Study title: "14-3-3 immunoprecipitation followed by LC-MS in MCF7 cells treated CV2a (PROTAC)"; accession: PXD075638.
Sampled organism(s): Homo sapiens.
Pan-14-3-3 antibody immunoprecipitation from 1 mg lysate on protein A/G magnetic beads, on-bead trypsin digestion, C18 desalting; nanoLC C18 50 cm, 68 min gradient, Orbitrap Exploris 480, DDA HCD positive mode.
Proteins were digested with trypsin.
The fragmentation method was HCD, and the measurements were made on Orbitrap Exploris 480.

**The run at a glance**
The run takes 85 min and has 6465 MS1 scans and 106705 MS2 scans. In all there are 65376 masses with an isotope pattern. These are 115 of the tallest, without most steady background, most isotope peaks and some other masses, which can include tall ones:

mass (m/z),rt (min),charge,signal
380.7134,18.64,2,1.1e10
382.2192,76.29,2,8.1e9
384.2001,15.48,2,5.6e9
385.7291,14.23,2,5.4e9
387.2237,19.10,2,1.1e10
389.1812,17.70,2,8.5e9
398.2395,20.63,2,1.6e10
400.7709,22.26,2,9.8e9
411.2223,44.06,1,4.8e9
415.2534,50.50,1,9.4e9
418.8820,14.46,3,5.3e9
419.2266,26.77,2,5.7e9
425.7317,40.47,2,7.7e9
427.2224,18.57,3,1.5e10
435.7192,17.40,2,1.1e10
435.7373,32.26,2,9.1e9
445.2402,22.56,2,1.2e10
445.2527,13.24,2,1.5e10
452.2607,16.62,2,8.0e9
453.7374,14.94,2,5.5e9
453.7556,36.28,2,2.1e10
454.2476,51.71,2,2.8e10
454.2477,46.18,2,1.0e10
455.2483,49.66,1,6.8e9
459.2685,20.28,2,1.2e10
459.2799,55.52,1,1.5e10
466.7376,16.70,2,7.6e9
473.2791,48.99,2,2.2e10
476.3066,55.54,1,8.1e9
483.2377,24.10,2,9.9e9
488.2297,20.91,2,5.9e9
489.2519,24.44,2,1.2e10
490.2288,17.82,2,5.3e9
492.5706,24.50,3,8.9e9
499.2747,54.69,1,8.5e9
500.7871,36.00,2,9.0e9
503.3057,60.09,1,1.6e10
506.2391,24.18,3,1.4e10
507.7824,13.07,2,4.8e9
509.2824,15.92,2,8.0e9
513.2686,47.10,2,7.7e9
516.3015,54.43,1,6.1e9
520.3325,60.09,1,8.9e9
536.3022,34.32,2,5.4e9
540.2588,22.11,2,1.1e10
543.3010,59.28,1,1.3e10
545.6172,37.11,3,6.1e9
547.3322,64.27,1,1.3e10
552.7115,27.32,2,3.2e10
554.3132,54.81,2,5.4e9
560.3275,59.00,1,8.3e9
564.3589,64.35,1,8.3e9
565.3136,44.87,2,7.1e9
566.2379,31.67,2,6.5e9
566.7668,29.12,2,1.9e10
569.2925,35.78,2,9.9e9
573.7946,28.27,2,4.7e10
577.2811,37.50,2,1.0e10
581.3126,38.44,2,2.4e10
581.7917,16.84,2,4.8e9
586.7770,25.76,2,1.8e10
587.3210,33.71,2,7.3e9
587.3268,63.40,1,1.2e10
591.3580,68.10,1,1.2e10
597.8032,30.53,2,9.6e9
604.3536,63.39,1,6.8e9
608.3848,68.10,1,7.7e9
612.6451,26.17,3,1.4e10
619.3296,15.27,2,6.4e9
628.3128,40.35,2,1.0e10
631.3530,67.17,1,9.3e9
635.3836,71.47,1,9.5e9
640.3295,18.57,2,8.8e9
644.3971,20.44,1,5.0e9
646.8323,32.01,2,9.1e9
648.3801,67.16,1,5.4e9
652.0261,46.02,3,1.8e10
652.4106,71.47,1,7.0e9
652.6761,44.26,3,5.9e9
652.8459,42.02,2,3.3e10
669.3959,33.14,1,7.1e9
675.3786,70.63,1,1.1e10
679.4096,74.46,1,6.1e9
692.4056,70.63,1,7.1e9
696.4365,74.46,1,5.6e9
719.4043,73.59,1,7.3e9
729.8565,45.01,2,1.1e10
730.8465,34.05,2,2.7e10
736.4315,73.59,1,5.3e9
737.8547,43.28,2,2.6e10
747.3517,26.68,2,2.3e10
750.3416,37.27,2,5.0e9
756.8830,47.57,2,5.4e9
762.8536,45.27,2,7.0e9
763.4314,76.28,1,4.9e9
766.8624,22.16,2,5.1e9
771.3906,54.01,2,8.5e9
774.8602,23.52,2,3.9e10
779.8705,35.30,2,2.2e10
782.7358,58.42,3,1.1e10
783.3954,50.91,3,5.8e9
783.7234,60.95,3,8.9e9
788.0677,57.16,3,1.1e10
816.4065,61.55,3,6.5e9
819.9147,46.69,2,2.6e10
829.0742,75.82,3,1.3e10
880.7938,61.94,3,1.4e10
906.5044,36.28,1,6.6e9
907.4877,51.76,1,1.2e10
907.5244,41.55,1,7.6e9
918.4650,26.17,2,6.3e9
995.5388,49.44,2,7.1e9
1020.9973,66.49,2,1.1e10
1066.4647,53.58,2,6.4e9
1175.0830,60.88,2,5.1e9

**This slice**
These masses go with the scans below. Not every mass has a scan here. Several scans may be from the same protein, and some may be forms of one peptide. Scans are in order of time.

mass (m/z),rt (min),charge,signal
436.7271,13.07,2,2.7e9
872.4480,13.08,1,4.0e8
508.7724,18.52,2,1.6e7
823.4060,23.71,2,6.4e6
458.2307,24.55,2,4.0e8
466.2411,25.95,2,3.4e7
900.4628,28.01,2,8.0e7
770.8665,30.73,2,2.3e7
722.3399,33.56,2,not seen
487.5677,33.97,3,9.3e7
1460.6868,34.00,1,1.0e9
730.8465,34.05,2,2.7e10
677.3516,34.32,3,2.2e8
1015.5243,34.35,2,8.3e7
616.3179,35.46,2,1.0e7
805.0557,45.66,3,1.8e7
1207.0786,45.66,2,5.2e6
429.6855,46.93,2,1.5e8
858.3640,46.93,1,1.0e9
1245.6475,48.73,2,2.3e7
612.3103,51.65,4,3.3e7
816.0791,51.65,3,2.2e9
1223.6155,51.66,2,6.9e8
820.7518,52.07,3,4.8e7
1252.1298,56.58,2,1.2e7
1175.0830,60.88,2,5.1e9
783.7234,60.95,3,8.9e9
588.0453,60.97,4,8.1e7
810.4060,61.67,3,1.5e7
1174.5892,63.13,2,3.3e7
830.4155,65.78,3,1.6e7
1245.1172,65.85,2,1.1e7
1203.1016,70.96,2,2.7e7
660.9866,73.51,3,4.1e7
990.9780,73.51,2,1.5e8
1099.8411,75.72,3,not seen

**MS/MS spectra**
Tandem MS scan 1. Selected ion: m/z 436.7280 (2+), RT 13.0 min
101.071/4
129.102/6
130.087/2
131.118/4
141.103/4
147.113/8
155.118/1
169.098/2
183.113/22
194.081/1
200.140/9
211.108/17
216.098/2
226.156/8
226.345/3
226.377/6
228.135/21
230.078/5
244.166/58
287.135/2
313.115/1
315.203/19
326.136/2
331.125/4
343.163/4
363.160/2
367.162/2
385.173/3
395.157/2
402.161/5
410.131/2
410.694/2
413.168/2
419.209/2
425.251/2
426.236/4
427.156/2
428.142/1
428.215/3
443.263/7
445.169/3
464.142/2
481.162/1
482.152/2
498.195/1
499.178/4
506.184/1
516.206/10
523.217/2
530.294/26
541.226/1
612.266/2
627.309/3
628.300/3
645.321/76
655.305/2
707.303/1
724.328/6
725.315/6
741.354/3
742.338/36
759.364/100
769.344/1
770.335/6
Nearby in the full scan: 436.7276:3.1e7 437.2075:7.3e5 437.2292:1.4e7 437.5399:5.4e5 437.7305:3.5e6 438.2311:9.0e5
Peptide: LNDSQAPK [0.99]
Ions assigned: 759.364 -> y(7) | 645.321 -> y(6) | 244.166 -> y(2) | 742.338 -> y(7)-NH3 | 530.294 -> y(5) | 228.135 -> b(2) | 315.203 -> y(3) | 211.108 -> b(2)-NH3 | 200.140 -> a(2) | 147.113 -> y(1) | 226.156 -> y(2)-H2O | 443.263 -> y(4) | 129.102 -> y(1)-H2O | 230.078 -> internal-ND | 402.161 -> internal-DSQA | 343.163 -> b(3) | 426.236 -> y(4)-NH3 | 101.071 -> immonium Q | 141.103 -> internal-AP-CO | 331.125 -> internal-DSQ | 445.169 -> internal-NDSQ | 741.354 -> y(7)-H2O | 428.215 -> precursor-NH3^2 | 628.300 -> y(6)-NH3 | 627.309 -> y(6)-H2O | 326.136 -> b(3)-NH3 | 130.087 -> y(1)-NH3 | 413.168 -> b(4)-NH3 | 425.251 -> y(4)-H2O | 216.098 -> internal-SQ | 612.266 -> b(6)-NH3 | 169.098 -> internal-AP | 287.135 -> internal-SQA | 541.226 -> b(5)-NH3 | 313.115 -> internal-DSQ-H2O

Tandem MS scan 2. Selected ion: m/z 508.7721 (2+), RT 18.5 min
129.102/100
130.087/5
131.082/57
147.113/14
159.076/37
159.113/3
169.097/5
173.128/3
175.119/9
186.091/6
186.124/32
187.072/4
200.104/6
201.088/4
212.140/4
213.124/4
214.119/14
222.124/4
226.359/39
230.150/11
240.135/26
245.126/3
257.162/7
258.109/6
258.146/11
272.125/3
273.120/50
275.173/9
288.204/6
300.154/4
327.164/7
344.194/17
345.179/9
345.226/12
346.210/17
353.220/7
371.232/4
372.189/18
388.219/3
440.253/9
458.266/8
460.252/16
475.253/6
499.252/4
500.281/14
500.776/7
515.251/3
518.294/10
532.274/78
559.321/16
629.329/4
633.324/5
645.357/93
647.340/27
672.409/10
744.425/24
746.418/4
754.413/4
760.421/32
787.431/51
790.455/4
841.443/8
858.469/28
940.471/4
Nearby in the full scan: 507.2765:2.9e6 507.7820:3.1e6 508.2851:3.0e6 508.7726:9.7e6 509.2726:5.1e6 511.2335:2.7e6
Peptide: SANVLGEAQK [0.99]
Ions assigned: 129.102 -> y(1)-H2O | 645.357 -> y(6) | 532.274 -> y(5) | 131.082 -> a(2) | 273.120 -> b(3) | 159.076 -> b(2) | 186.124 -> internal-NV-CO | 858.469 -> y(8) | 744.425 -> y(7) | 372.189 -> b(4) | 346.210 -> y(3) | 344.194 -> a(4) | 147.113 -> y(1) | 214.119 -> internal-NV | 258.146 -> y(2)-NH3 | 275.173 -> y(2) | 841.443 -> y(8)-NH3 | 257.162 -> y(2)-H2O | 475.253 -> y(4) | 200.104 -> internal-AQ | 258.109 -> internal-GEA | 130.087 -> y(1)-NH3 | 300.154 -> internal-LGE | 187.072 -> internal-GE | 201.088 -> internal-EA | 245.126 -> a(3) | 515.251 -> y(5)-NH3

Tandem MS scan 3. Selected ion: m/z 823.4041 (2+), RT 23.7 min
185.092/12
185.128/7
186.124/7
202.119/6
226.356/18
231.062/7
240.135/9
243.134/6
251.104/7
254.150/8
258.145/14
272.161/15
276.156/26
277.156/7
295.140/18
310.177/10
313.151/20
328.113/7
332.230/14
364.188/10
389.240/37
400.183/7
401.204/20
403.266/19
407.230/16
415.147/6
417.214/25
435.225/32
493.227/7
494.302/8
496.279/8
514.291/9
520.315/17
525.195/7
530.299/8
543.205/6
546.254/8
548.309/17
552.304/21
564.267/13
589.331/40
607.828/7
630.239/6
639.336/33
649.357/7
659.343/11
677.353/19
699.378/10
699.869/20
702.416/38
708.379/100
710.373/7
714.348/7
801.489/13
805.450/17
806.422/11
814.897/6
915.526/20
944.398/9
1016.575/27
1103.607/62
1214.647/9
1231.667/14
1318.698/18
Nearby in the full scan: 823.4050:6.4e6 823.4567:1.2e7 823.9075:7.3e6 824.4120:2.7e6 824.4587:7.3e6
Peptide: DDPSQSTNVLGEAK[+57.0215]K [0.45]; else DDPSQSTNVLGEAKK[+57.0215] [0.30]
Ions assigned, taking the likeliest candidate: 708.379 -> y(13)^2 | 1103.607 -> y(10) | 589.331 -> y(5) | 702.416 -> y(6) | 1016.575 -> y(9) | 552.304 -> y(10)^2 | 699.869 -> y(13)-NH3^2 | 915.526 -> y(8) | 313.151 -> internal-PSQ | 403.266 -> y(3) | 295.140 -> internal-PSQ-H2O | 1318.698 -> y(12) | 332.230 -> y(2) | 1231.667 -> y(11) | 801.489 -> y(7) | 185.092 -> internal-PS | 699.378 -> y(13)-H2O^2 | 1214.647 -> y(11)-NH3 | 944.398 -> b(9) | 400.183 -> internal-PSQS | 525.195 -> b(5)-H2O | 607.828 -> y(11)-NH3^2 | 231.062 -> b(2) | 328.113 -> b(3) | 543.205 -> b(5) | 630.239 -> b(6) | 415.147 -> b(4) | 814.897 -> precursor-NH3^2

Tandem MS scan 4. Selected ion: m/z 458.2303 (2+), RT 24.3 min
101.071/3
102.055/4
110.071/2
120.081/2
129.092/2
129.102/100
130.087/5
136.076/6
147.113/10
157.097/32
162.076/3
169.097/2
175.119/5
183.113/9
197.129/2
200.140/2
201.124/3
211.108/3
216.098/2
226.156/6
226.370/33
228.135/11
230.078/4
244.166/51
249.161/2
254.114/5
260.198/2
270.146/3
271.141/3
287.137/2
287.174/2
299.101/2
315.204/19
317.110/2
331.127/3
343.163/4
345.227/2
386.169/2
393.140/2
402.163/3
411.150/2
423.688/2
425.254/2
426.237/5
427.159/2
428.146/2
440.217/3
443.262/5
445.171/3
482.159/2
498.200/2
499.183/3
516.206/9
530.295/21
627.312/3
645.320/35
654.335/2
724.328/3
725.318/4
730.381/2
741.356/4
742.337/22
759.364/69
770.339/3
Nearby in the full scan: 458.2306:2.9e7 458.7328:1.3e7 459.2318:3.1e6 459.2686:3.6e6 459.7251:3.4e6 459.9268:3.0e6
Relative to scan 1, this peptide measures about 43.00 Da heavier. Shared peaks include that scan's y(1), y(2), y(3), y(4), y(5), y(6) and y(7). Moved by the same mass: that scan's b(2) to 271.141, b(3) to 386.169.
Peptide: [+43.0058]-LNDSQAPK [0.80]
Ions assigned: 129.102 -> a(1) | 759.364 -> y(7) | 244.166 -> y(2) | 645.320 -> y(6) | 157.097 -> b(1) | 742.337 -> y(7)-NH3 | 530.295 -> y(5) | 315.204 -> y(3) | 147.113 -> y(1) | 226.156 -> y(2)-H2O | 426.237 -> y(4)-NH3 | 254.114 -> b(2)-NH3 | 130.087 -> y(1)-NH3 | 443.262 -> y(4) | 230.078 -> internal-ND | 741.356 -> y(7)-H2O | 402.163 -> internal-DSQA | 445.171 -> internal-NDSQ | 101.071 -> immonium Q | 271.141 -> b(2) | 331.127 -> internal-DSQ | 627.312 -> y(6)-H2O | 216.098 -> internal-SQ | 425.254 -> y(4)-H2O | 299.101 -> internal-NDS-H2O | 169.097 -> internal-AP | 386.169 -> b(3) | 287.137 -> internal-SQA | 317.110 -> internal-NDS

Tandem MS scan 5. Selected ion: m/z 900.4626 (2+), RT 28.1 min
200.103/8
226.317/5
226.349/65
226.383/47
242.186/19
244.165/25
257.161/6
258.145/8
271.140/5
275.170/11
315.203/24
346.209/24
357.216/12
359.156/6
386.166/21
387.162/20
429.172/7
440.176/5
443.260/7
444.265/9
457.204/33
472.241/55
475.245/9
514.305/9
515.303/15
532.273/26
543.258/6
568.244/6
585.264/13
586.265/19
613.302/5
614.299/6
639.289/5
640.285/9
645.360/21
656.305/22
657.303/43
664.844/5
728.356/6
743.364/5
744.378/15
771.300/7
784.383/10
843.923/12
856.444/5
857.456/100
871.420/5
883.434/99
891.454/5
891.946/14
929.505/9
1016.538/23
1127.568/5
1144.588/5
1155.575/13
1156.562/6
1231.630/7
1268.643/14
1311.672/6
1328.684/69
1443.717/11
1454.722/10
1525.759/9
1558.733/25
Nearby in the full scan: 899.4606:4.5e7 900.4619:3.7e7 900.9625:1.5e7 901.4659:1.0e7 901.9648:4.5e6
Relative to scan 2, this peptide measures about 783.38 Da heavier. Shared peaks include that scan's y(2), y(3), y(4), y(5) and y(6). Moved by the same mass: that scan's b(4) to 1155.575 (b(11) here).
Peptide: LKDDPSQSANVLGEAQK [0.99]
Ions assigned: 1328.684 -> y(13) | 472.241 -> b(4) | 532.273 -> y(5) | 1558.733 -> y(15) | 346.209 -> y(3) | 1016.538 -> y(10) | 645.360 -> y(6) | 386.166 -> internal-GEAQ | 242.186 -> b(2) | 891.946 -> precursor-NH3^2 | 1268.643 -> b(12) | 585.264 -> internal-PSQSAN | 1155.575 -> b(11) | 843.923 -> y(16)^2 | 357.216 -> b(3) | 275.170 -> y(2) | 1443.717 -> y(14) | 1454.722 -> b(14) | 784.383 -> b(7) | 929.505 -> y(9) | 475.245 -> y(4) | 1525.759 -> b(15) | 258.145 -> y(2)-NH3 | 1231.630 -> y(12) | 359.156 -> internal-KDD | 257.161 -> y(2)-H2O | 1311.672 -> y(13)-NH3 | 891.454 -> precursor-H2O^2 | 871.420 -> b(8) | 664.844 -> y(13)^2 | 1127.568 -> y(11)-NH3 | 639.289 -> b(6)-NH3 | 1144.588 -> y(11)

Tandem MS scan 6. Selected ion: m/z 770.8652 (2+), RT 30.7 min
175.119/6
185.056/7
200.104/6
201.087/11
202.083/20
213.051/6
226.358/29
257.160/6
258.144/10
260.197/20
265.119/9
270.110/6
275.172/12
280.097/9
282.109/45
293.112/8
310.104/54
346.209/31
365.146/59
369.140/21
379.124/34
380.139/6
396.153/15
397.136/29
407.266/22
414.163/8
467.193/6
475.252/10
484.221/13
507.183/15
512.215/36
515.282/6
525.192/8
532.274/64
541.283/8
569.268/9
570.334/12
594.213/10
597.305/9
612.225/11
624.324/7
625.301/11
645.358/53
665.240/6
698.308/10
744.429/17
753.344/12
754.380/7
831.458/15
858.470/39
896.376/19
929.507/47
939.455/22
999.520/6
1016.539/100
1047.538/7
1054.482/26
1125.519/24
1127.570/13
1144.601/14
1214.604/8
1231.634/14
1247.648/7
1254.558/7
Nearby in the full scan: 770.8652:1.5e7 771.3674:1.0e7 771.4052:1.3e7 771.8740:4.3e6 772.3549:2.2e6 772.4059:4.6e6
Peptide: D[-18.0106]DPSQSANVLGEAQK [0.45]; else DD[-18.0106]PSQSANVLGEAQK [0.45]
Ions assigned, taking the likeliest candidate: 1016.539 -> y(10) | 532.274 -> y(5) | 310.104 -> b(3) | 645.358 -> y(6) | 929.507 -> y(9) | 282.109 -> a(3) | 858.470 -> y(8) | 379.124 -> b(4)-H2O | 346.209 -> y(3) | 397.136 -> b(4) | 369.140 -> a(4) | 896.376 -> b(9) | 744.429 -> y(7) | 507.183 -> b(5)-H2O | 1144.601 -> y(11) | 1231.634 -> y(12) | 1127.570 -> y(11)-NH3 | 275.172 -> y(2) | 201.087 -> internal-EA | 612.225 -> b(6) | 258.144 -> y(2)-NH3 | 475.252 -> y(4) | 594.213 -> b(6)-H2O | 525.192 -> b(5) | 1214.604 -> y(12)-NH3 | 185.056 -> a(2) | 999.520 -> y(10)-NH3 | 213.051 -> b(2) | 200.104 -> internal-AQ | 257.160 -> y(2)-H2O

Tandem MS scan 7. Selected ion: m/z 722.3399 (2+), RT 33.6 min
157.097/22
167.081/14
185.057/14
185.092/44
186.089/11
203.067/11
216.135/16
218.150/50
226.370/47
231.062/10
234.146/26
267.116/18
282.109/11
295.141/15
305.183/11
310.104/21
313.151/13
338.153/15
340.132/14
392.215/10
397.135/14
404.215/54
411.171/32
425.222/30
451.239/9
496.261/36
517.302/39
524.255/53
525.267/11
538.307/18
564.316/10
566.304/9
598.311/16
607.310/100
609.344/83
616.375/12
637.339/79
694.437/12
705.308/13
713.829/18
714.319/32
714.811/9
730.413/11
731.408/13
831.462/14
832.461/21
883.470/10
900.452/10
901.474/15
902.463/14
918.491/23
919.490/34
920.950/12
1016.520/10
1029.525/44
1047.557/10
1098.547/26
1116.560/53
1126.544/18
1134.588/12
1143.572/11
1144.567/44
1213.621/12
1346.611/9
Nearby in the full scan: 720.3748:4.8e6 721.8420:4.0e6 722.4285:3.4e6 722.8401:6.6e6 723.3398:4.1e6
Peptide: DDPSQ[-17.0265]STNVLGEAK [0.40]
Ions assigned: 607.310 -> y(12)^2 | 404.215 -> y(4) | 1116.560 -> y(11) | 218.150 -> y(2) | 1029.525 -> y(10) | 517.302 -> y(5) | 1098.547 -> y(11)-H2O | 918.491 -> y(9) | 310.104 -> b(3)-H2O | 713.829 -> precursor-NH3^2 | 598.311 -> y(12)-H2O^2 | 901.474 -> y(9)-NH3 | 831.462 -> y(8) | 397.135 -> b(4)-H2O | 616.375 -> y(6) | 1213.621 -> y(12) | 203.067 -> a(2) | 730.413 -> y(7) | 231.062 -> b(2) | 451.239 -> y(9)-NH3^2

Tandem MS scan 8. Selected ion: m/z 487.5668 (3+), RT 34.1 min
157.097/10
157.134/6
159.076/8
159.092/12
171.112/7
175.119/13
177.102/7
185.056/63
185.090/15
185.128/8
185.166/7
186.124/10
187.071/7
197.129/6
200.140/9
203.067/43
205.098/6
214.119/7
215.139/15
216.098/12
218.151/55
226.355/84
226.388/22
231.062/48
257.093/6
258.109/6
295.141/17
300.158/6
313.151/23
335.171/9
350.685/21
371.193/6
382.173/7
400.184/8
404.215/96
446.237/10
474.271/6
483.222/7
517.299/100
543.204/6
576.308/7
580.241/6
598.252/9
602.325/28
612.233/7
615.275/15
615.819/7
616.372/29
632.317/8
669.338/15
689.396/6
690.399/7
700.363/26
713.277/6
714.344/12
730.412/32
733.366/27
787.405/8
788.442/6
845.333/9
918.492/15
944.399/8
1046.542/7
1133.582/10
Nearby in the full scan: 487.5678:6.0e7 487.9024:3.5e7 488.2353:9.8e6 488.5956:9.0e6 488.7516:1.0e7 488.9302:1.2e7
Peptide: DDPSQSTNVLGEAK [0.99]
Ions assigned: 517.299 -> y(5) | 404.215 -> y(4) | 218.151 -> y(2) | 231.062 -> b(2) | 203.067 -> a(2) | 730.412 -> y(7) | 616.372 -> y(6) | 313.151 -> internal-PSQ | 295.141 -> internal-PSQ-H2O | 918.492 -> y(9) | 615.275 -> internal-PSQSTN | 216.098 -> internal-SQ | 1133.582 -> y(11) | 186.124 -> internal-NV-CO | 845.333 -> b(8) | 200.140 -> y(2)-H2O | 944.399 -> b(9) | 400.184 -> internal-PSQS | 159.076 -> internal-GE-CO | 1046.542 -> y(10) | 615.819 -> y(12)^2 | 612.233 -> b(6)-H2O | 187.071 -> internal-GE | 171.112 -> internal-LG | 214.119 -> internal-NV | 371.193 -> internal-LGEA | 258.109 -> internal-GEA | 543.204 -> b(5) | 300.158 -> internal-LGE | 713.277 -> b(7)-H2O

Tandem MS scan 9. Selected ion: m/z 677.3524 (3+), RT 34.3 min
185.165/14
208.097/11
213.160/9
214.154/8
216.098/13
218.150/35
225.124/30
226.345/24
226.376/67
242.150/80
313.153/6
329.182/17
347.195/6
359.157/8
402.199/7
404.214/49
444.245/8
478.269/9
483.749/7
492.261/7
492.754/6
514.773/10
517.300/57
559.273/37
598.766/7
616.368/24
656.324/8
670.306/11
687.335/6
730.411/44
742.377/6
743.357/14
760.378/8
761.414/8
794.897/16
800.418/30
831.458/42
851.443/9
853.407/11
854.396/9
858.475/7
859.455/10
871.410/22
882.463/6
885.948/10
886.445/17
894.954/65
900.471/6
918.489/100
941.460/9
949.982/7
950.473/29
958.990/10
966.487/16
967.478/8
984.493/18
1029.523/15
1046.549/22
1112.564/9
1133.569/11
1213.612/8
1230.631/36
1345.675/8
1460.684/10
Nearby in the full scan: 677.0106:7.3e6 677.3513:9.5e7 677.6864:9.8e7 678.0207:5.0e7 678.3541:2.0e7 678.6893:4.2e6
Against scan 8, the neutral mass is about 569.36 Da heavier. Recurring here: scan 8's y(2), y(4), y(5), y(6), y(7), y(9), y(10) and y(11). Moved by the same mass: that scan's b(2) to 800.418 (b(7) here), b(5) to 1112.564 (b(10) here).
Peptide: IQSLKDDPSQSTNVLGEAK [0.99]
Ions assigned: 918.489 -> y(9) | 242.150 -> b(2) | 894.954 -> y(17)^2 | 517.300 -> y(5) | 404.214 -> y(4) | 730.411 -> y(7) | 831.458 -> y(8) | 1230.631 -> y(12) | 218.150 -> y(2) | 225.124 -> b(2)-NH3 | 800.418 -> b(7) | 950.473 -> y(18)-NH3^2 | 616.368 -> y(6) | 1046.549 -> y(10) | 984.493 -> b(9) | 886.445 -> y(17)-NH3^2 | 329.182 -> b(3) | 966.487 -> b(9)-H2O | 794.897 -> y(15)^2 | 1029.523 -> y(10)-NH3 | 185.165 -> internal-VL-CO | 216.098 -> internal-QS | 1133.569 -> y(11) | 885.948 -> y(17)-H2O^2 | 958.990 -> y(18)^2 | 1460.684 -> y(14) | 514.773 -> y(10)-H2O^2 | 1112.564 -> b(10) | 851.443 -> y(16)^2 | 213.160 -> internal-VL | 1213.612 -> y(12)-NH3 | 214.154 -> a(2) | 359.157 -> internal-KDD | 967.478 -> b(9)-NH3 | 1345.675 -> y(13) | 444.245 -> internal-SLKD | 402.199 -> internal-STNV | 949.982 -> y(18)-H2O^2 | 483.749 -> b(9)-H2O^2 | 492.754 -> b(9)^2 | 347.195 -> y(3) | 900.471 -> y(9)-H2O | 313.153 -> internal-PSQ

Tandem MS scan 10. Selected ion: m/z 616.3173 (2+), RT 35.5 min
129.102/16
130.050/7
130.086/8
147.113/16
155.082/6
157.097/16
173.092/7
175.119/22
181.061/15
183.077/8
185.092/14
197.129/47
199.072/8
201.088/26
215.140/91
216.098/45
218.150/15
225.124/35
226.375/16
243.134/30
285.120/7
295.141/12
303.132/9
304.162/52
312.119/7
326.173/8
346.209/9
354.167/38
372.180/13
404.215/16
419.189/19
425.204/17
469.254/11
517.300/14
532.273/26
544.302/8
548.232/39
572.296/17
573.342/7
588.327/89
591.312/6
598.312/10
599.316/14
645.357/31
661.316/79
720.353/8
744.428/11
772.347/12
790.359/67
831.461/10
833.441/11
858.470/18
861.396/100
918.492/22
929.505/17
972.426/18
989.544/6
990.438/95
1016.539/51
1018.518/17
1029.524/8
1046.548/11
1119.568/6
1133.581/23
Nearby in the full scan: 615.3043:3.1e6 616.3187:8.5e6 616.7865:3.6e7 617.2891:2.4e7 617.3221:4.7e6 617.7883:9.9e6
Compared with scan 2, this peptide measures about 215.09 Da heavier. Shared peaks include that scan's y(1), y(3), y(5), y(6), y(7) and y(8).
Peptide: SQSANVLGEAQK [0.98]
Ions assigned: 1016.539 -> y(10) | 216.098 -> b(2) | 645.357 -> y(6) | 532.273 -> y(5) | 858.470 -> y(8) | 929.505 -> y(9) | 129.102 -> y(1)-H2O | 147.113 -> y(1) | 744.428 -> y(7) | 346.209 -> y(3) | 303.132 -> b(3) | 130.086 -> y(1)-NH3 | 199.072 -> b(2)-NH3 | 285.120 -> b(3)-H2O

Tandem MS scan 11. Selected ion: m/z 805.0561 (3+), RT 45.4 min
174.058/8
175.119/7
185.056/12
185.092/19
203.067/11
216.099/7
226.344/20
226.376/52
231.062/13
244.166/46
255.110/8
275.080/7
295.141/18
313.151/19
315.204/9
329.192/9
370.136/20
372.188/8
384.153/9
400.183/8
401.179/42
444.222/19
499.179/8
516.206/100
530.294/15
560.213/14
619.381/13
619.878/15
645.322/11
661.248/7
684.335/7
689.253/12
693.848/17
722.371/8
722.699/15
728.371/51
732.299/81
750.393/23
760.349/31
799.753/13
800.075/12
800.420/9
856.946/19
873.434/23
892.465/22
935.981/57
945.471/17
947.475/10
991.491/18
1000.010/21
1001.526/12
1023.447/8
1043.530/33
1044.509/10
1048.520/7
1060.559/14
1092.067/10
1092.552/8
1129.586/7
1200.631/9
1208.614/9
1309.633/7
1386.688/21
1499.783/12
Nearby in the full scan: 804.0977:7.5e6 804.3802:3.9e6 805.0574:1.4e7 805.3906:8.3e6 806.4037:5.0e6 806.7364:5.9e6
Relative to scan 1, the neutral mass is about 1540.71 Da heavier. The peaks in common include that scan's y(2), y(3), y(5) and y(6).
Peptide: DDPSQSANVLGEAQKLN[+0.9840]DSQAPK [0.99]
Ions assigned: 935.981 -> y(18)^2 | 728.371 -> y(21)^3 | 244.166 -> y(2) | 401.179 -> internal-QSAN | 1043.530 -> y(20)^2 | 760.349 -> y(7) | 750.393 -> y(14)^2 | 873.434 -> y(8) | 892.465 -> y(17)^2 | 1386.688 -> y(13) | 1000.010 -> y(19)^2 | 856.946 -> y(16)^2 | 313.151 -> internal-PSQ | 991.491 -> y(19)-NH3^2 | 295.141 -> internal-PSQ-H2O | 693.848 -> y(13)^2 | 530.294 -> y(5) | 231.062 -> b(2) | 1499.783 -> y(14) | 1001.526 -> y(9) | 645.322 -> y(6) | 203.067 -> a(2) | 315.204 -> y(3) | 1200.631 -> y(11) | 372.188 -> internal-SANV | 400.183 -> internal-PSQS | 1129.586 -> y(10)

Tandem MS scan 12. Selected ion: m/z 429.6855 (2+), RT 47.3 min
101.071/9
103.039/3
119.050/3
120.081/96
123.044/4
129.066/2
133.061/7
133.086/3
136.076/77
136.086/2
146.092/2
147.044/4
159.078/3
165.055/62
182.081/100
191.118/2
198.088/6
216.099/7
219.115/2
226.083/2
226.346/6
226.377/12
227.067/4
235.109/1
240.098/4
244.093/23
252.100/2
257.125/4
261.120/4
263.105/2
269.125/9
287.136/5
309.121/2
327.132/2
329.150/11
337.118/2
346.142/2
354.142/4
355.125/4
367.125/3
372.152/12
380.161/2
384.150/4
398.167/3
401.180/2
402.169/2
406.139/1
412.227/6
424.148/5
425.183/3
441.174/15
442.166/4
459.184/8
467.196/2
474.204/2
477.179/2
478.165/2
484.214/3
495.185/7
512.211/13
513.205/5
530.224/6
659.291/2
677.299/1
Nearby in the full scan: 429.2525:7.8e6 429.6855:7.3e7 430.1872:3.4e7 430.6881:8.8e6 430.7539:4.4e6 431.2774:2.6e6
Peptide: DQQSAFY [0.95]
Ions assigned: 182.081 -> y(1) | 120.081 -> immonium F | 136.076 -> immonium Y | 244.093 -> b(2) | 441.174 -> b(4)-H2O | 512.211 -> b(5)-H2O | 372.152 -> b(3) | 329.150 -> y(2) | 101.071 -> immonium Q | 269.125 -> internal-QSA-H2O | 459.184 -> b(4) | 216.099 -> a(2) | 530.224 -> b(5) | 287.136 -> internal-QSA | 355.125 -> b(3)-NH3 | 227.067 -> b(2)-NH3 | 354.142 -> b(3)-H2O | 257.125 -> internal-QQ | 159.078 -> internal-SA | 226.083 -> b(2)-H2O | 191.118 -> internal-AF-CO | 219.115 -> internal-AF

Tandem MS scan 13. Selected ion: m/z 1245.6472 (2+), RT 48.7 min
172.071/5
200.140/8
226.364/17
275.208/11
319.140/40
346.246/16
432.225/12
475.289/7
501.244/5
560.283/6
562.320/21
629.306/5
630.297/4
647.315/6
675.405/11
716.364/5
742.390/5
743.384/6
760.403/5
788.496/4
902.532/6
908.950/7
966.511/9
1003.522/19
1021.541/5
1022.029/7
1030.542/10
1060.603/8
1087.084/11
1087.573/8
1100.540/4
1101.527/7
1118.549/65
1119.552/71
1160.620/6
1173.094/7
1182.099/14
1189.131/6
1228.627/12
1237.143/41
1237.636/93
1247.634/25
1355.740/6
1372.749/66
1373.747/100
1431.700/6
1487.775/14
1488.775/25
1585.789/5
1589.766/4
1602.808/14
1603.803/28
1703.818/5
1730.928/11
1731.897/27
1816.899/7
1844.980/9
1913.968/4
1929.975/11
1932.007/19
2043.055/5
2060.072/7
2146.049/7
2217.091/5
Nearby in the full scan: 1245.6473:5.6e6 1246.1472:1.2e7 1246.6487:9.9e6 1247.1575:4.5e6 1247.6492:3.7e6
Peptide: NGFIQSLKDDPSQSTNVLGE[+14.0157]AKK [0.40]
Ions assigned: 1373.747 -> y(13)+i | 1237.636 -> precursor-NH3^2+i | 1119.552 -> b(10)+i | 1372.749 -> y(13) | 1118.549 -> b(10) | 1237.143 -> precursor-NH3^2 | 319.140 -> b(3) | 1488.775 -> y(14)+i | 1003.522 -> b(9) | 346.246 -> y(3) | 1487.775 -> y(14) | 1602.808 -> y(15) | 432.225 -> b(4) | 275.208 -> y(2) | 1060.603 -> y(10) | 1101.527 -> b(10)-NH3 | 560.283 -> b(5) | 647.315 -> b(6) | 742.390 -> b(7)-H2O | 760.403 -> b(7) | 629.306 -> b(6)-H2O | 172.071 -> b(2) | 1913.968 -> y(18)-NH3 | 1100.540 -> b(10)-H2O

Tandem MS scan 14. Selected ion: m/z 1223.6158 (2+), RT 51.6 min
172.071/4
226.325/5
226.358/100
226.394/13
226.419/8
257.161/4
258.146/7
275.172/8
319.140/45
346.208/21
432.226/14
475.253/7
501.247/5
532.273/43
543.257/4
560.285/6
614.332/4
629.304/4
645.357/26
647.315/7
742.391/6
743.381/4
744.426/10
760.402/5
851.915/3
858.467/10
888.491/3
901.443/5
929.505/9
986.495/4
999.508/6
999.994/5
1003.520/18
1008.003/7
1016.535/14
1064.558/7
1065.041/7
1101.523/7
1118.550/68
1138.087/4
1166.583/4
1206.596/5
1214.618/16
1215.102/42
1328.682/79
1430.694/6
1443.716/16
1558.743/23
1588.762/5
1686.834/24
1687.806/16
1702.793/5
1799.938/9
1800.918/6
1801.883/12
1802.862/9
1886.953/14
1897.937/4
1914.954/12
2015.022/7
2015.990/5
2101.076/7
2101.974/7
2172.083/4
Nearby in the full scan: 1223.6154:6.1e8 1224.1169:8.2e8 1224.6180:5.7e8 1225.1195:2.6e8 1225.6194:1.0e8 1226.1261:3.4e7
Against scan 5, this peptide measures about 646.31 Da heavier. Recurring here: scan 5's y(4), y(5), y(6), y(9), y(10), y(13), y(14) and y(15). Moved by the same mass: that scan's b(2) to 888.491 (b(8) here), b(3) to 1003.520 (b(9) here), b(4) to 1118.550 (b(10) here), b(7) to 1430.694 (b(13) here), b(11) to 1801.883 (b(17) here).
Peptide: NGFIQSLKDDPSQSANVLGEAQK [0.99]
Ions assigned: 1328.682 -> y(13) | 1118.550 -> b(10) | 319.140 -> b(3) | 532.273 -> y(5) | 1215.102 -> precursor-NH3^2 | 645.357 -> y(6) | 1686.834 -> y(16) | 1558.743 -> y(15) | 346.208 -> y(3) | 1003.520 -> b(9) | 1214.618 -> precursor-H2O^2 | 1443.716 -> y(14) | 1886.953 -> y(18) | 1016.535 -> y(10) | 432.226 -> b(4) | 1801.883 -> b(17) | 1914.954 -> b(18) | 858.467 -> y(8) | 744.426 -> y(7) | 1799.938 -> y(17) | 929.505 -> y(9) | 275.172 -> y(2) | 647.315 -> b(6) | 2015.022 -> y(19) | 1101.523 -> b(10)-NH3 | 1064.558 -> y(20)^2 | 475.253 -> y(4) | 258.146 -> y(2)-NH3 | 1008.003 -> y(19)^2 | 1430.694 -> b(13) | 999.508 -> y(10)-NH3 | 560.285 -> b(5) | 742.391 -> b(7)-H2O | 1588.762 -> b(15) | 901.443 -> b(17)^2 | 760.402 -> b(7) | 1702.793 -> b(16) | 629.304 -> b(6)-H2O | 743.381 -> b(7)-NH3 | 1166.583 -> y(22)^2 | 986.495 -> b(19)^2 | 257.161 -> y(2)-H2O | 2172.083 -> b(21) | 1138.087 -> y(21)^2 | 172.071 -> b(2) | 1897.937 -> b(18)-NH3 | 543.257 -> b(5)-NH3 | 888.491 -> b(8) | 851.915 -> b(16)^2

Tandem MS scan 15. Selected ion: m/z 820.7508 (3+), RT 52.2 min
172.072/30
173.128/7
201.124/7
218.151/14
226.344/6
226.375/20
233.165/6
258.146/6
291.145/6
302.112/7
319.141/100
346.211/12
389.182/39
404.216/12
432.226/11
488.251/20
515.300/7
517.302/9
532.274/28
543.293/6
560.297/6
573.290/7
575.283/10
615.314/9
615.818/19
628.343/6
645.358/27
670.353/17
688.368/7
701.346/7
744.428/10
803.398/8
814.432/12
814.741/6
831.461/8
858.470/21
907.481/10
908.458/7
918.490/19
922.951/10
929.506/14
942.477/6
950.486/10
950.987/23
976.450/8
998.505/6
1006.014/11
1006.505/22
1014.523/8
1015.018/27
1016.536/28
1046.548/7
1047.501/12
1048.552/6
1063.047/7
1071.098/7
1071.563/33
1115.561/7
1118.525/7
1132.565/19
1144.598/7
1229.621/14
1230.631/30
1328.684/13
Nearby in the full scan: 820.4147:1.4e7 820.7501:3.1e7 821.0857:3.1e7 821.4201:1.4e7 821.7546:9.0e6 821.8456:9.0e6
Peptide: NGFIQSLK[+14.0157]DDPSQSANVLGEAQK [0.30]; else NGFIQSLKDD[+14.0157]PSQSANVLGEAQK [0.30]; else NGFIQSLKD[+14.0157]DPSQSANVLGEAQK [0.30]
Ions assigned, taking the likeliest candidate: 319.141 -> b(3) | 1071.563 -> y(20)^2 | 172.072 -> b(2) | 1230.631 -> precursor^2 | 1016.536 -> y(10) | 532.274 -> y(5) | 645.358 -> y(6) | 1015.018 -> y(19)^2 | 950.987 -> y(18)^2 | 1006.505 -> y(19)-NH3^2 | 858.470 -> y(8) | 1132.565 -> b(10) | 929.506 -> y(9) | 1229.621 -> b(11) | 1328.684 -> y(13) | 346.211 -> y(3) | 432.226 -> b(4) | 1006.014 -> y(19)-H2O^2 | 744.428 -> y(7) | 615.314 -> b(11)^2 | 302.112 -> b(3)-NH3 | 201.124 -> internal-SL | 173.128 -> internal-SL-CO | 1063.047 -> y(20)-NH3^2 | 1144.598 -> y(11) | 908.458 -> b(17)^2 | 291.145 -> a(3) | 258.146 -> y(2)-NH3 | 942.477 -> y(18)-NH3^2

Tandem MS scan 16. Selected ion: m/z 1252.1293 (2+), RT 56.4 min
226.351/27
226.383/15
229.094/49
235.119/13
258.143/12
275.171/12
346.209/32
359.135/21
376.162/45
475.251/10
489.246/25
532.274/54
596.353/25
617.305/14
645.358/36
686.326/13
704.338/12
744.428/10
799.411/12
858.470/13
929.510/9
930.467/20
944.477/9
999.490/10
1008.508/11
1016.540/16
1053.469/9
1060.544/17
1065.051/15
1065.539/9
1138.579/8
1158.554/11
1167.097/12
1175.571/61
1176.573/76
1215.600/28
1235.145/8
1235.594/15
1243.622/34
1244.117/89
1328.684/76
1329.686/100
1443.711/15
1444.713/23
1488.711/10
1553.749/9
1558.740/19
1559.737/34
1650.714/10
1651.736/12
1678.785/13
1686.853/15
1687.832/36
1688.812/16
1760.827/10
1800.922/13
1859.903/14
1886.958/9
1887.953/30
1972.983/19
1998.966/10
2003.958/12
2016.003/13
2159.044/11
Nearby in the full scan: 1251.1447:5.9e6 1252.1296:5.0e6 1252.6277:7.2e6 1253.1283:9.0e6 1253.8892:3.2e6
Against scan 14, this peptide measures about 57.03 Da heavier. The peaks in common include that scan's y(7), y(8), y(9), y(10), y(13), y(14), y(15) and y(18). Moved by the same mass: that scan's b(2) to 229.094, b(3) to 376.162, b(4) to 489.246, b(5) to 617.305, b(6) to 704.338.
Peptide: [+57.0215]-NGFIQSLKDDPSQSANVLGEAQK [0.75]
Ions assigned: 1329.686 -> y(13)+i | 1244.117 -> precursor-NH3^2+i | 1176.573 -> b(10)+i | 1328.684 -> y(13) | 1175.571 -> b(10) | 532.274 -> y(5) | 229.094 -> b(2) | 376.162 -> b(3) | 645.358 -> y(6) | 1559.737 -> y(15)+i | 1243.622 -> precursor-NH3^2 | 346.209 -> y(3) | 489.246 -> b(4) | 1444.713 -> y(14)+i | 359.135 -> b(3)-NH3 | 1558.740 -> y(15) | 1060.544 -> b(9) | 1016.540 -> y(10) | 1443.711 -> y(14) | 617.305 -> b(5) | 686.326 -> b(6)-H2O | 858.470 -> y(8) | 704.338 -> b(6) | 799.411 -> b(7)-H2O | 258.143 -> y(2)-NH3 | 275.171 -> y(2) | 1158.554 -> b(10)-NH3 | 744.428 -> y(7) | 999.490 -> y(19)-NH3^2 | 475.251 -> y(4) | 929.510 -> y(9) | 1886.958 -> y(18)

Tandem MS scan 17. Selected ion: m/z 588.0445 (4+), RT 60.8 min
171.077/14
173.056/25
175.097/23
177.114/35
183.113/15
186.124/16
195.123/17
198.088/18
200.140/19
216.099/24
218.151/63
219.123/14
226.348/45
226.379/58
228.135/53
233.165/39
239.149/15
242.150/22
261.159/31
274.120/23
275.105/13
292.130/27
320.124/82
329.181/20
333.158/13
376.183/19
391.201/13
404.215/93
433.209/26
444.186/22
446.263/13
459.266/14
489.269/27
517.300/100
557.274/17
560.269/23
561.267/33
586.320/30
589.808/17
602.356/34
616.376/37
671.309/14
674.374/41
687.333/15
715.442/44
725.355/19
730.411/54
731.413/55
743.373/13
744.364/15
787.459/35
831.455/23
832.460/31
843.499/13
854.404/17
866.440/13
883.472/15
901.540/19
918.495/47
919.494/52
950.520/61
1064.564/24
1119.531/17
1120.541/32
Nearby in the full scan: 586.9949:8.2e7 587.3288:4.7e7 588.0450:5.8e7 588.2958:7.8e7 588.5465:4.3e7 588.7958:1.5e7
Compared with scan 9, this peptide measures about 319.11 Da heavier. Shared peaks include that scan's y(2), y(4), y(5), y(7), y(8) and y(9). Shifted by that mass: scan 9's b(2) to 561.267 (b(5) here), b(7) to 1119.531 (b(10) here).
Peptide: N[+0.9840]GFIQSLKDDPSQSTNVLGEAK [0.98]
Ions assigned: 517.300 -> y(5) | 404.215 -> y(4) | 320.124 -> b(3) | 218.151 -> y(2) | 730.411 -> y(7) | 919.494 -> y(9)+i | 918.495 -> y(9) | 561.267 -> b(5) | 292.130 -> a(3) | 433.209 -> b(4) | 173.056 -> b(2) | 560.269 -> b(10)^2 | 831.455 -> y(8) | 329.181 -> y(3)-H2O | 200.140 -> y(2)-H2O | 1119.531 -> b(10) | 744.364 -> b(7)-NH3 | 743.373 -> b(7)-H2O

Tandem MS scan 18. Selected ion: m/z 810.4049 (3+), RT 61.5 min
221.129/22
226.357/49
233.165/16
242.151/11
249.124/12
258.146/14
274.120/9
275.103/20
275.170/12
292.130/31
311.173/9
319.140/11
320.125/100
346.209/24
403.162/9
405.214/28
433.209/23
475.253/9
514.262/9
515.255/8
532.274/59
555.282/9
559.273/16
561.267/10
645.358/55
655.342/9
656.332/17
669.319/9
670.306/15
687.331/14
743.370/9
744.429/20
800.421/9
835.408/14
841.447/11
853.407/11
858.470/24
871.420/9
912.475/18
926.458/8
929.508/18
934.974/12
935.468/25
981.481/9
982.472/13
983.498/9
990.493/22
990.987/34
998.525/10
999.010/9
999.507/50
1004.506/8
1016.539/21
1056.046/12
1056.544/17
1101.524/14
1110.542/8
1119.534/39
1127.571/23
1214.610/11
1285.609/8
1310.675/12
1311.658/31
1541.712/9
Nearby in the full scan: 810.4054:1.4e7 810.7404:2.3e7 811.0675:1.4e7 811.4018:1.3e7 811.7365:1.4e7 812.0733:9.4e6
Against scan 14, this peptide measures about 17.02 Da lighter. Recurring here: scan 14's y(3), y(4), y(5), y(6), y(7), y(8), y(9) and y(10). Shifted by that mass, divided by the ion's charge: scan 14's y(13) to 1311.658, y(15) to 1541.712, y(20)^2 to 1056.046.
Peptide: NGFIQSLKDDPSQ[-17.0265]SANVLGEAQK [0.75]
Ions assigned: 532.274 -> y(5) | 645.358 -> y(6) | 990.987 -> y(19)-NH3^2 | 1311.658 -> y(13) | 935.468 -> y(18)^2 | 858.470 -> y(8) | 346.209 -> y(3) | 1127.571 -> y(11) | 990.493 -> y(19)-H2O^2 | 1016.539 -> y(10) | 744.429 -> y(7) | 929.508 -> y(9) | 912.475 -> y(9)-NH3 | 1056.544 -> y(20)^2+i | 656.332 -> y(13)^2 | 1101.524 -> b(10)-NH3 | 835.408 -> y(16)^2 | 258.146 -> y(2)-NH3 | 275.170 -> y(2) | 1056.046 -> y(20)^2 | 1214.610 -> y(12) | 319.140 -> b(3) | 841.447 -> y(8)-NH3 | 242.151 -> internal-IQ | 998.525 -> y(10)-H2O | 1541.712 -> y(15) | 743.370 -> b(7)-NH3 | 555.282 -> y(11)-H2O^2 | 475.253 -> y(4) | 514.262 -> y(5)-H2O | 1285.609 -> b(12)-NH3 | 1110.542 -> y(11)-NH3 | 926.458 -> y(18)-H2O^2

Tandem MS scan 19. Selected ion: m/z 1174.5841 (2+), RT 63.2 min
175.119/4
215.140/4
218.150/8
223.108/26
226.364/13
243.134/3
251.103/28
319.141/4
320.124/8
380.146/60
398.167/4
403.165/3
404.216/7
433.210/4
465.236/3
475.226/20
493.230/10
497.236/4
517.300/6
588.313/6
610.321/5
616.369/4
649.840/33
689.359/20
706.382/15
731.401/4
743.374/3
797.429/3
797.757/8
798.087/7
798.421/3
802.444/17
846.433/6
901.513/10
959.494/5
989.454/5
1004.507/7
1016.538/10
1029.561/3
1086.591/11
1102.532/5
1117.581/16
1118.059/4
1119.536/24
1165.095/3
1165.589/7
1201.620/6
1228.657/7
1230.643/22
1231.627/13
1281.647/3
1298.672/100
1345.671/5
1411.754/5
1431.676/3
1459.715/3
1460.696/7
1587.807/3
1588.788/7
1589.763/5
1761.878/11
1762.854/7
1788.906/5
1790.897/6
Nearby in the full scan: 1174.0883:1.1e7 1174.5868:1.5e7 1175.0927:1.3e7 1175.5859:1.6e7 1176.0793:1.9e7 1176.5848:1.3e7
Relative to scan 17, this peptide measures about 1.00 Da lighter. Shared peaks include scan 17's y(2), y(4) and y(5).
Peptide: NGFIQSLKDDPSQSTNVLGEAK [0.90]
Ions assigned: 1230.643 -> y(12) | 1117.581 -> y(21)^2 | 218.150 -> y(2) | 404.216 -> y(4) | 1588.788 -> y(15) | 1165.589 -> precursor-H2O^2 | 1460.696 -> y(14) | 517.300 -> y(5) | 1788.906 -> y(17) | 1345.671 -> y(13) | 616.369 -> y(6) | 319.141 -> b(3) | 743.374 -> b(7)-NH3

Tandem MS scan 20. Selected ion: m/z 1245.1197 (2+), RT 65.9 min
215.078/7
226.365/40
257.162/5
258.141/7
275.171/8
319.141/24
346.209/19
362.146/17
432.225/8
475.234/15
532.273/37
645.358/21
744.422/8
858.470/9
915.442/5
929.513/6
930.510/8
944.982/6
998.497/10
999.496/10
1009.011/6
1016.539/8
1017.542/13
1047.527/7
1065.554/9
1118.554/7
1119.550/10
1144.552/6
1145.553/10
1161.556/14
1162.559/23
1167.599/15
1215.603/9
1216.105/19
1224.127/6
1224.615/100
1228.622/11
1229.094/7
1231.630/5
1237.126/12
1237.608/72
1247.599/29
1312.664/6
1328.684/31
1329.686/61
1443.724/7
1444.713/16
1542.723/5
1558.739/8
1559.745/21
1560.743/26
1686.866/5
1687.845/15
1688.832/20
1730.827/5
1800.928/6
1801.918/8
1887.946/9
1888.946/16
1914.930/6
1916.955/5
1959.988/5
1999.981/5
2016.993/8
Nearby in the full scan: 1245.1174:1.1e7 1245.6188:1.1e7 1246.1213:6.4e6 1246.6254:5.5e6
Compared with scan 14, the neutral mass is about 43.01 Da heavier. Shared peaks include scan 14's y(5), y(6), y(7), y(8), y(9), y(10), y(13) and y(15). Moved by the same mass: scan 14's b(2) to 215.078, b(3) to 362.146, b(4) to 475.234, b(10) to 1161.556.
Peptide: [+43.0058]-NGFIQSLKDDPSQSANVLGEAQK [0.85]
Ions assigned: 532.273 -> y(5) | 1328.684 -> y(13) | 1560.743 -> b(14) | 645.358 -> y(6) | 346.209 -> y(3) | 362.146 -> b(3) | 475.234 -> b(4) | 1161.556 -> b(10) | 858.470 -> y(8) | 1016.539 -> y(10) | 275.171 -> y(2) | 1558.739 -> y(15) | 744.422 -> y(7) | 215.078 -> b(2) | 929.513 -> y(9) | 1542.723 -> b(14)-H2O | 257.162 -> y(2)-H2O | 1231.630 -> y(12)

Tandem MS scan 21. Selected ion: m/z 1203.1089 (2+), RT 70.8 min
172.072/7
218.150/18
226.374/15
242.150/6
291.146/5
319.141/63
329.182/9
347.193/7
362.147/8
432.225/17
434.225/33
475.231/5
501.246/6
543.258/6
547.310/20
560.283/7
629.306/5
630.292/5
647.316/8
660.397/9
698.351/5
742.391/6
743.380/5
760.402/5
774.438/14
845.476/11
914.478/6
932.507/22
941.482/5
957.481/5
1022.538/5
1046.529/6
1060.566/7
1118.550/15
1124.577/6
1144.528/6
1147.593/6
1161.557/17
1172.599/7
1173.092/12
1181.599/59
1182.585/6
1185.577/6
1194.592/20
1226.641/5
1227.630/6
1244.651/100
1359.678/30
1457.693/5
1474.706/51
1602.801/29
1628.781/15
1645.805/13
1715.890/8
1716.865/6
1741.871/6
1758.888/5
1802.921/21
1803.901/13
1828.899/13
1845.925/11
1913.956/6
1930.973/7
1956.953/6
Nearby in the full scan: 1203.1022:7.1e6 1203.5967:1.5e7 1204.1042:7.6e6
Peptide: unidentified

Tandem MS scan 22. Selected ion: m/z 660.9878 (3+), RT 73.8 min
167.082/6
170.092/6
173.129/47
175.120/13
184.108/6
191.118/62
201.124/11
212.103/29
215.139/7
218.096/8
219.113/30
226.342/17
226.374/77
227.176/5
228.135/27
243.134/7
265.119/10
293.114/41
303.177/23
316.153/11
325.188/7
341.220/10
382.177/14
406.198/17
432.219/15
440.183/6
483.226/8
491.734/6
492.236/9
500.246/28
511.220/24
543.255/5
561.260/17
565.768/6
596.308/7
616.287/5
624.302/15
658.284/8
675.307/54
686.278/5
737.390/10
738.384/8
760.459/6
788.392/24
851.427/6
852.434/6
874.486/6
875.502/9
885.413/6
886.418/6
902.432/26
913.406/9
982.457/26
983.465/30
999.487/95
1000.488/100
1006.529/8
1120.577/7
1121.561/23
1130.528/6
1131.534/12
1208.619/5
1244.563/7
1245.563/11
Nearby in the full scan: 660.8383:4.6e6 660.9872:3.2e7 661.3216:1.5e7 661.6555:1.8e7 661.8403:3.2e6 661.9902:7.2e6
Peptide: AFYEILNMPNLNEEQR [0.99]
Ions assigned: 1000.488 -> y(8)+i | 999.487 -> y(8) | 191.118 -> a(2) | 675.307 -> y(5) | 293.114 -> internal-YE | 219.113 -> b(2) | 212.103 -> internal-PN | 500.246 -> y(8)^2 | 228.135 -> internal-LN | 902.432 -> y(7) | 788.392 -> y(6) | 511.220 -> b(4) | 303.177 -> y(2) | 561.260 -> y(4) | 406.198 -> internal-YEI | 624.302 -> b(5) | 432.219 -> y(3) | 382.177 -> b(3) | 175.120 -> y(1) | 265.119 -> internal-YE-CO | 341.220 -> internal-ILN | 737.390 -> b(6) | 483.226 -> a(4) | 658.284 -> y(5)-NH3 | 596.308 -> a(5) | 243.134 -> internal-EI | 325.188 -> internal-PNL | 215.139 -> internal-EI-CO | 1244.563 -> y(10) | 886.418 -> y(7)-NH3+i | 852.434 -> b(7)+i | 491.734 -> y(8)-NH3^2 | 440.183 -> internal-FYE | 184.108 -> internal-PN-CO | 885.413 -> y(7)-NH3 | 851.427 -> b(7) | 565.768 -> y(9)^2 | 1130.528 -> y(9) | 227.176 -> internal-IL | 543.255 -> y(4)-H2O

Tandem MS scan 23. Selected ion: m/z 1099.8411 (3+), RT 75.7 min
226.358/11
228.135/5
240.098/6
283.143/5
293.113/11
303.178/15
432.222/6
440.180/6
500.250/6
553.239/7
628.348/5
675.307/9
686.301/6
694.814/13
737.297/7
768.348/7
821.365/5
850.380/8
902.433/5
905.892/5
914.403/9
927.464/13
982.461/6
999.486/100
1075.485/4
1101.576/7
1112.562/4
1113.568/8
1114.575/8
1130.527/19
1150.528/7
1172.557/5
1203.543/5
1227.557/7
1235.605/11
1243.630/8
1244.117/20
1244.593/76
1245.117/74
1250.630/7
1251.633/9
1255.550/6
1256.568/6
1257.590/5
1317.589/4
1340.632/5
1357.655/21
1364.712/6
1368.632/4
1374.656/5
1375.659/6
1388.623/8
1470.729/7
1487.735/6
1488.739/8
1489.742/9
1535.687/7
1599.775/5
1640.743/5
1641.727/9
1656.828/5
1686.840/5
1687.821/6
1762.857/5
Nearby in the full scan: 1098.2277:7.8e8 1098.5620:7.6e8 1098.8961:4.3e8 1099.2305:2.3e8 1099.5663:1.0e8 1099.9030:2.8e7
Peptide: ADNNFNK[+14.0157]EQQNAFYEILNMPNLNEEQR [0.35]; else AD[+14.0157]NNFNKEQQNAFYEILNMPNLNEEQR [0.30]; else ADNNFNKE[+14.0157]QQNAFYEILNMPNLNEEQR [0.20]
Ions assigned, taking the likeliest candidate: 999.486 -> y(8) | 1357.655 -> y(11) | 1130.527 -> y(9) | 303.178 -> y(2) | 694.814 -> b(12)^2 | 293.113 -> internal-YE | 914.403 -> b(15)^2 | 675.307 -> y(5) | 1388.623 -> b(12) | 1535.687 -> b(13) | 1227.557 -> y(10)-NH3 | 1470.729 -> y(12) | 768.348 -> b(13)^2 | 686.301 -> b(12)-NH3^2 | 500.250 -> y(8)^2 | 432.222 -> y(3) | 440.180 -> internal-FYE | 982.461 -> y(8)-NH3 | 905.892 -> b(15)-NH3^2 | 228.135 -> internal-LN | 1203.543 -> b(10) | 1599.775 -> y(13) | 902.433 -> y(7) | 1340.632 -> y(11)-NH3 | 1762.857 -> y(14) | 1317.589 -> b(11) | 1075.485 -> b(9)

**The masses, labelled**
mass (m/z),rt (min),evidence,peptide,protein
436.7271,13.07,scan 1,LNDSQAPK,"spa of Staphylococcus aureus, a contaminant"
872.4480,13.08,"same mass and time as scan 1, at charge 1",LNDSQAPK,"spa of Staphylococcus aureus, a contaminant"
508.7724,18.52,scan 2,SANVLGEAQK,"spa of Staphylococcus aureus, a contaminant"
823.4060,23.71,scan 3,DDPSQSTNVLGEAK[+57.0215]K (only a guess),"spa of Staphylococcus aureus, a contaminant, if the peptide is right"
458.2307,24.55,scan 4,[+43.0058]-LNDSQAPK (uncertain),"spa of Staphylococcus aureus, a contaminant, if the peptide is right"
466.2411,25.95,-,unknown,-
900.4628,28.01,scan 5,LKDDPSQSANVLGEAQK,"spa of Staphylococcus aureus, a contaminant"
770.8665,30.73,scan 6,D[-18.0106]DPSQSANVLGEAQK (site uncertain),"spa of Staphylococcus aureus, a contaminant"
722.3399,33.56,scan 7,DDPSQ[-17.0265]STNVLGEAK (only a guess),"spa of Staphylococcus aureus, a contaminant, if the peptide is right"
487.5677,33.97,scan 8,DDPSQSTNVLGEAK,"spa of Staphylococcus aureus, a contaminant"
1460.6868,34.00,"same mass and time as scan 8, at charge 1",DDPSQSTNVLGEAK,"spa of Staphylococcus aureus, a contaminant"
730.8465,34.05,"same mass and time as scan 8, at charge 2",DDPSQSTNVLGEAK,"spa of Staphylococcus aureus, a contaminant"
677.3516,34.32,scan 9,IQSLKDDPSQSTNVLGEAK,"spa of Staphylococcus aureus, a contaminant"
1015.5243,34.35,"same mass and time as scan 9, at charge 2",IQSLKDDPSQSTNVLGEAK,"spa of Staphylococcus aureus, a contaminant"
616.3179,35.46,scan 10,SQSANVLGEAQK,"spa of Staphylococcus aureus, a contaminant"
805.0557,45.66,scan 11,DDPSQSANVLGEAQKLN[+0.9840]DSQAPK,"spa of Staphylococcus aureus, a contaminant"
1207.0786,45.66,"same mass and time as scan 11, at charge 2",DDPSQSANVLGEAQKLN[+0.9840]DSQAPK,"spa of Staphylococcus aureus, a contaminant"
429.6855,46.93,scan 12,DQQSAFY,"spa of Staphylococcus aureus, a contaminant"
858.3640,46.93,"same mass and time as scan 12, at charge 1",DQQSAFY,"spa of Staphylococcus aureus, a contaminant"
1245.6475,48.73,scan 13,NGFIQSLKDDPSQSTNVLGE[+14.0157]AKK (only a guess),"spa of Staphylococcus aureus, a contaminant, if the peptide is right"
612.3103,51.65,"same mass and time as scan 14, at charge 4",NGFIQSLKDDPSQSANVLGEAQK,"spa of Staphylococcus aureus, a contaminant"
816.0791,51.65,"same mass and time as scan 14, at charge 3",NGFIQSLKDDPSQSANVLGEAQK,"spa of Staphylococcus aureus, a contaminant"
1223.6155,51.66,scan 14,NGFIQSLKDDPSQSANVLGEAQK,"spa of Staphylococcus aureus, a contaminant"
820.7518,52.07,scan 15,NGFIQSLK[+14.0157]DDPSQSANVLGEAQK (site uncertain),"spa of Staphylococcus aureus, a contaminant"
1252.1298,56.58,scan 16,[+57.0215]-NGFIQSLKDDPSQSANVLGEAQK (uncertain),"spa of Staphylococcus aureus, a contaminant, if the peptide is right"
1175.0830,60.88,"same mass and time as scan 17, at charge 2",N[+0.9840]GFIQSLKDDPSQSTNVLGEAK,"spa of Staphylococcus aureus, a contaminant"
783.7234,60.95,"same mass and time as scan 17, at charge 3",N[+0.9840]GFIQSLKDDPSQSTNVLGEAK,"spa of Staphylococcus aureus, a contaminant"
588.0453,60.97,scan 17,N[+0.9840]GFIQSLKDDPSQSTNVLGEAK,"spa of Staphylococcus aureus, a contaminant"
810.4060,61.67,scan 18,NGFIQSLKDDPSQ[-17.0265]SANVLGEAQK (uncertain),"spa of Staphylococcus aureus, a contaminant, if the peptide is right"
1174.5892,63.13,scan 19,NGFIQSLKDDPSQSTNVLGEAK,"spa of Staphylococcus aureus, a contaminant"
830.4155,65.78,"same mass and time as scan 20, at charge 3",[+43.0058]-NGFIQSLKDDPSQSANVLGEAQK,"spa of Staphylococcus aureus, a contaminant"
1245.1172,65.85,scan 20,[+43.0058]-NGFIQSLKDDPSQSANVLGEAQK,"spa of Staphylococcus aureus, a contaminant"
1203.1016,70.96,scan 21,unknown,-
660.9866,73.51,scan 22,AFYEILNMPNLNEEQR,"spa of Staphylococcus aureus, a contaminant"
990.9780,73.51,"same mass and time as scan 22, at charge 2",AFYEILNMPNLNEEQR,"spa of Staphylococcus aureus, a contaminant"
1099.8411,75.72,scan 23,ADNNFNK[+14.0157]EQQNAFYEILNMPNLNEEQR (site uncertain),"spa of Staphylococcus aureus, a contaminant"

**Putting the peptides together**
- Scans 1, 2, 5, 6, 8, 9, 10, 11, 12, 14, 15, 17, 19, 20, 22 and 23: 13 peptides of Immunoglobulin G-binding protein A (spa, P38507, Staphylococcus aureus), a common contaminant. These scans cover residues 62-92, 103-144 and 154-180 of its 508 residues. Scans 3, 4, 7, 13, 16 and 18 may belong here too.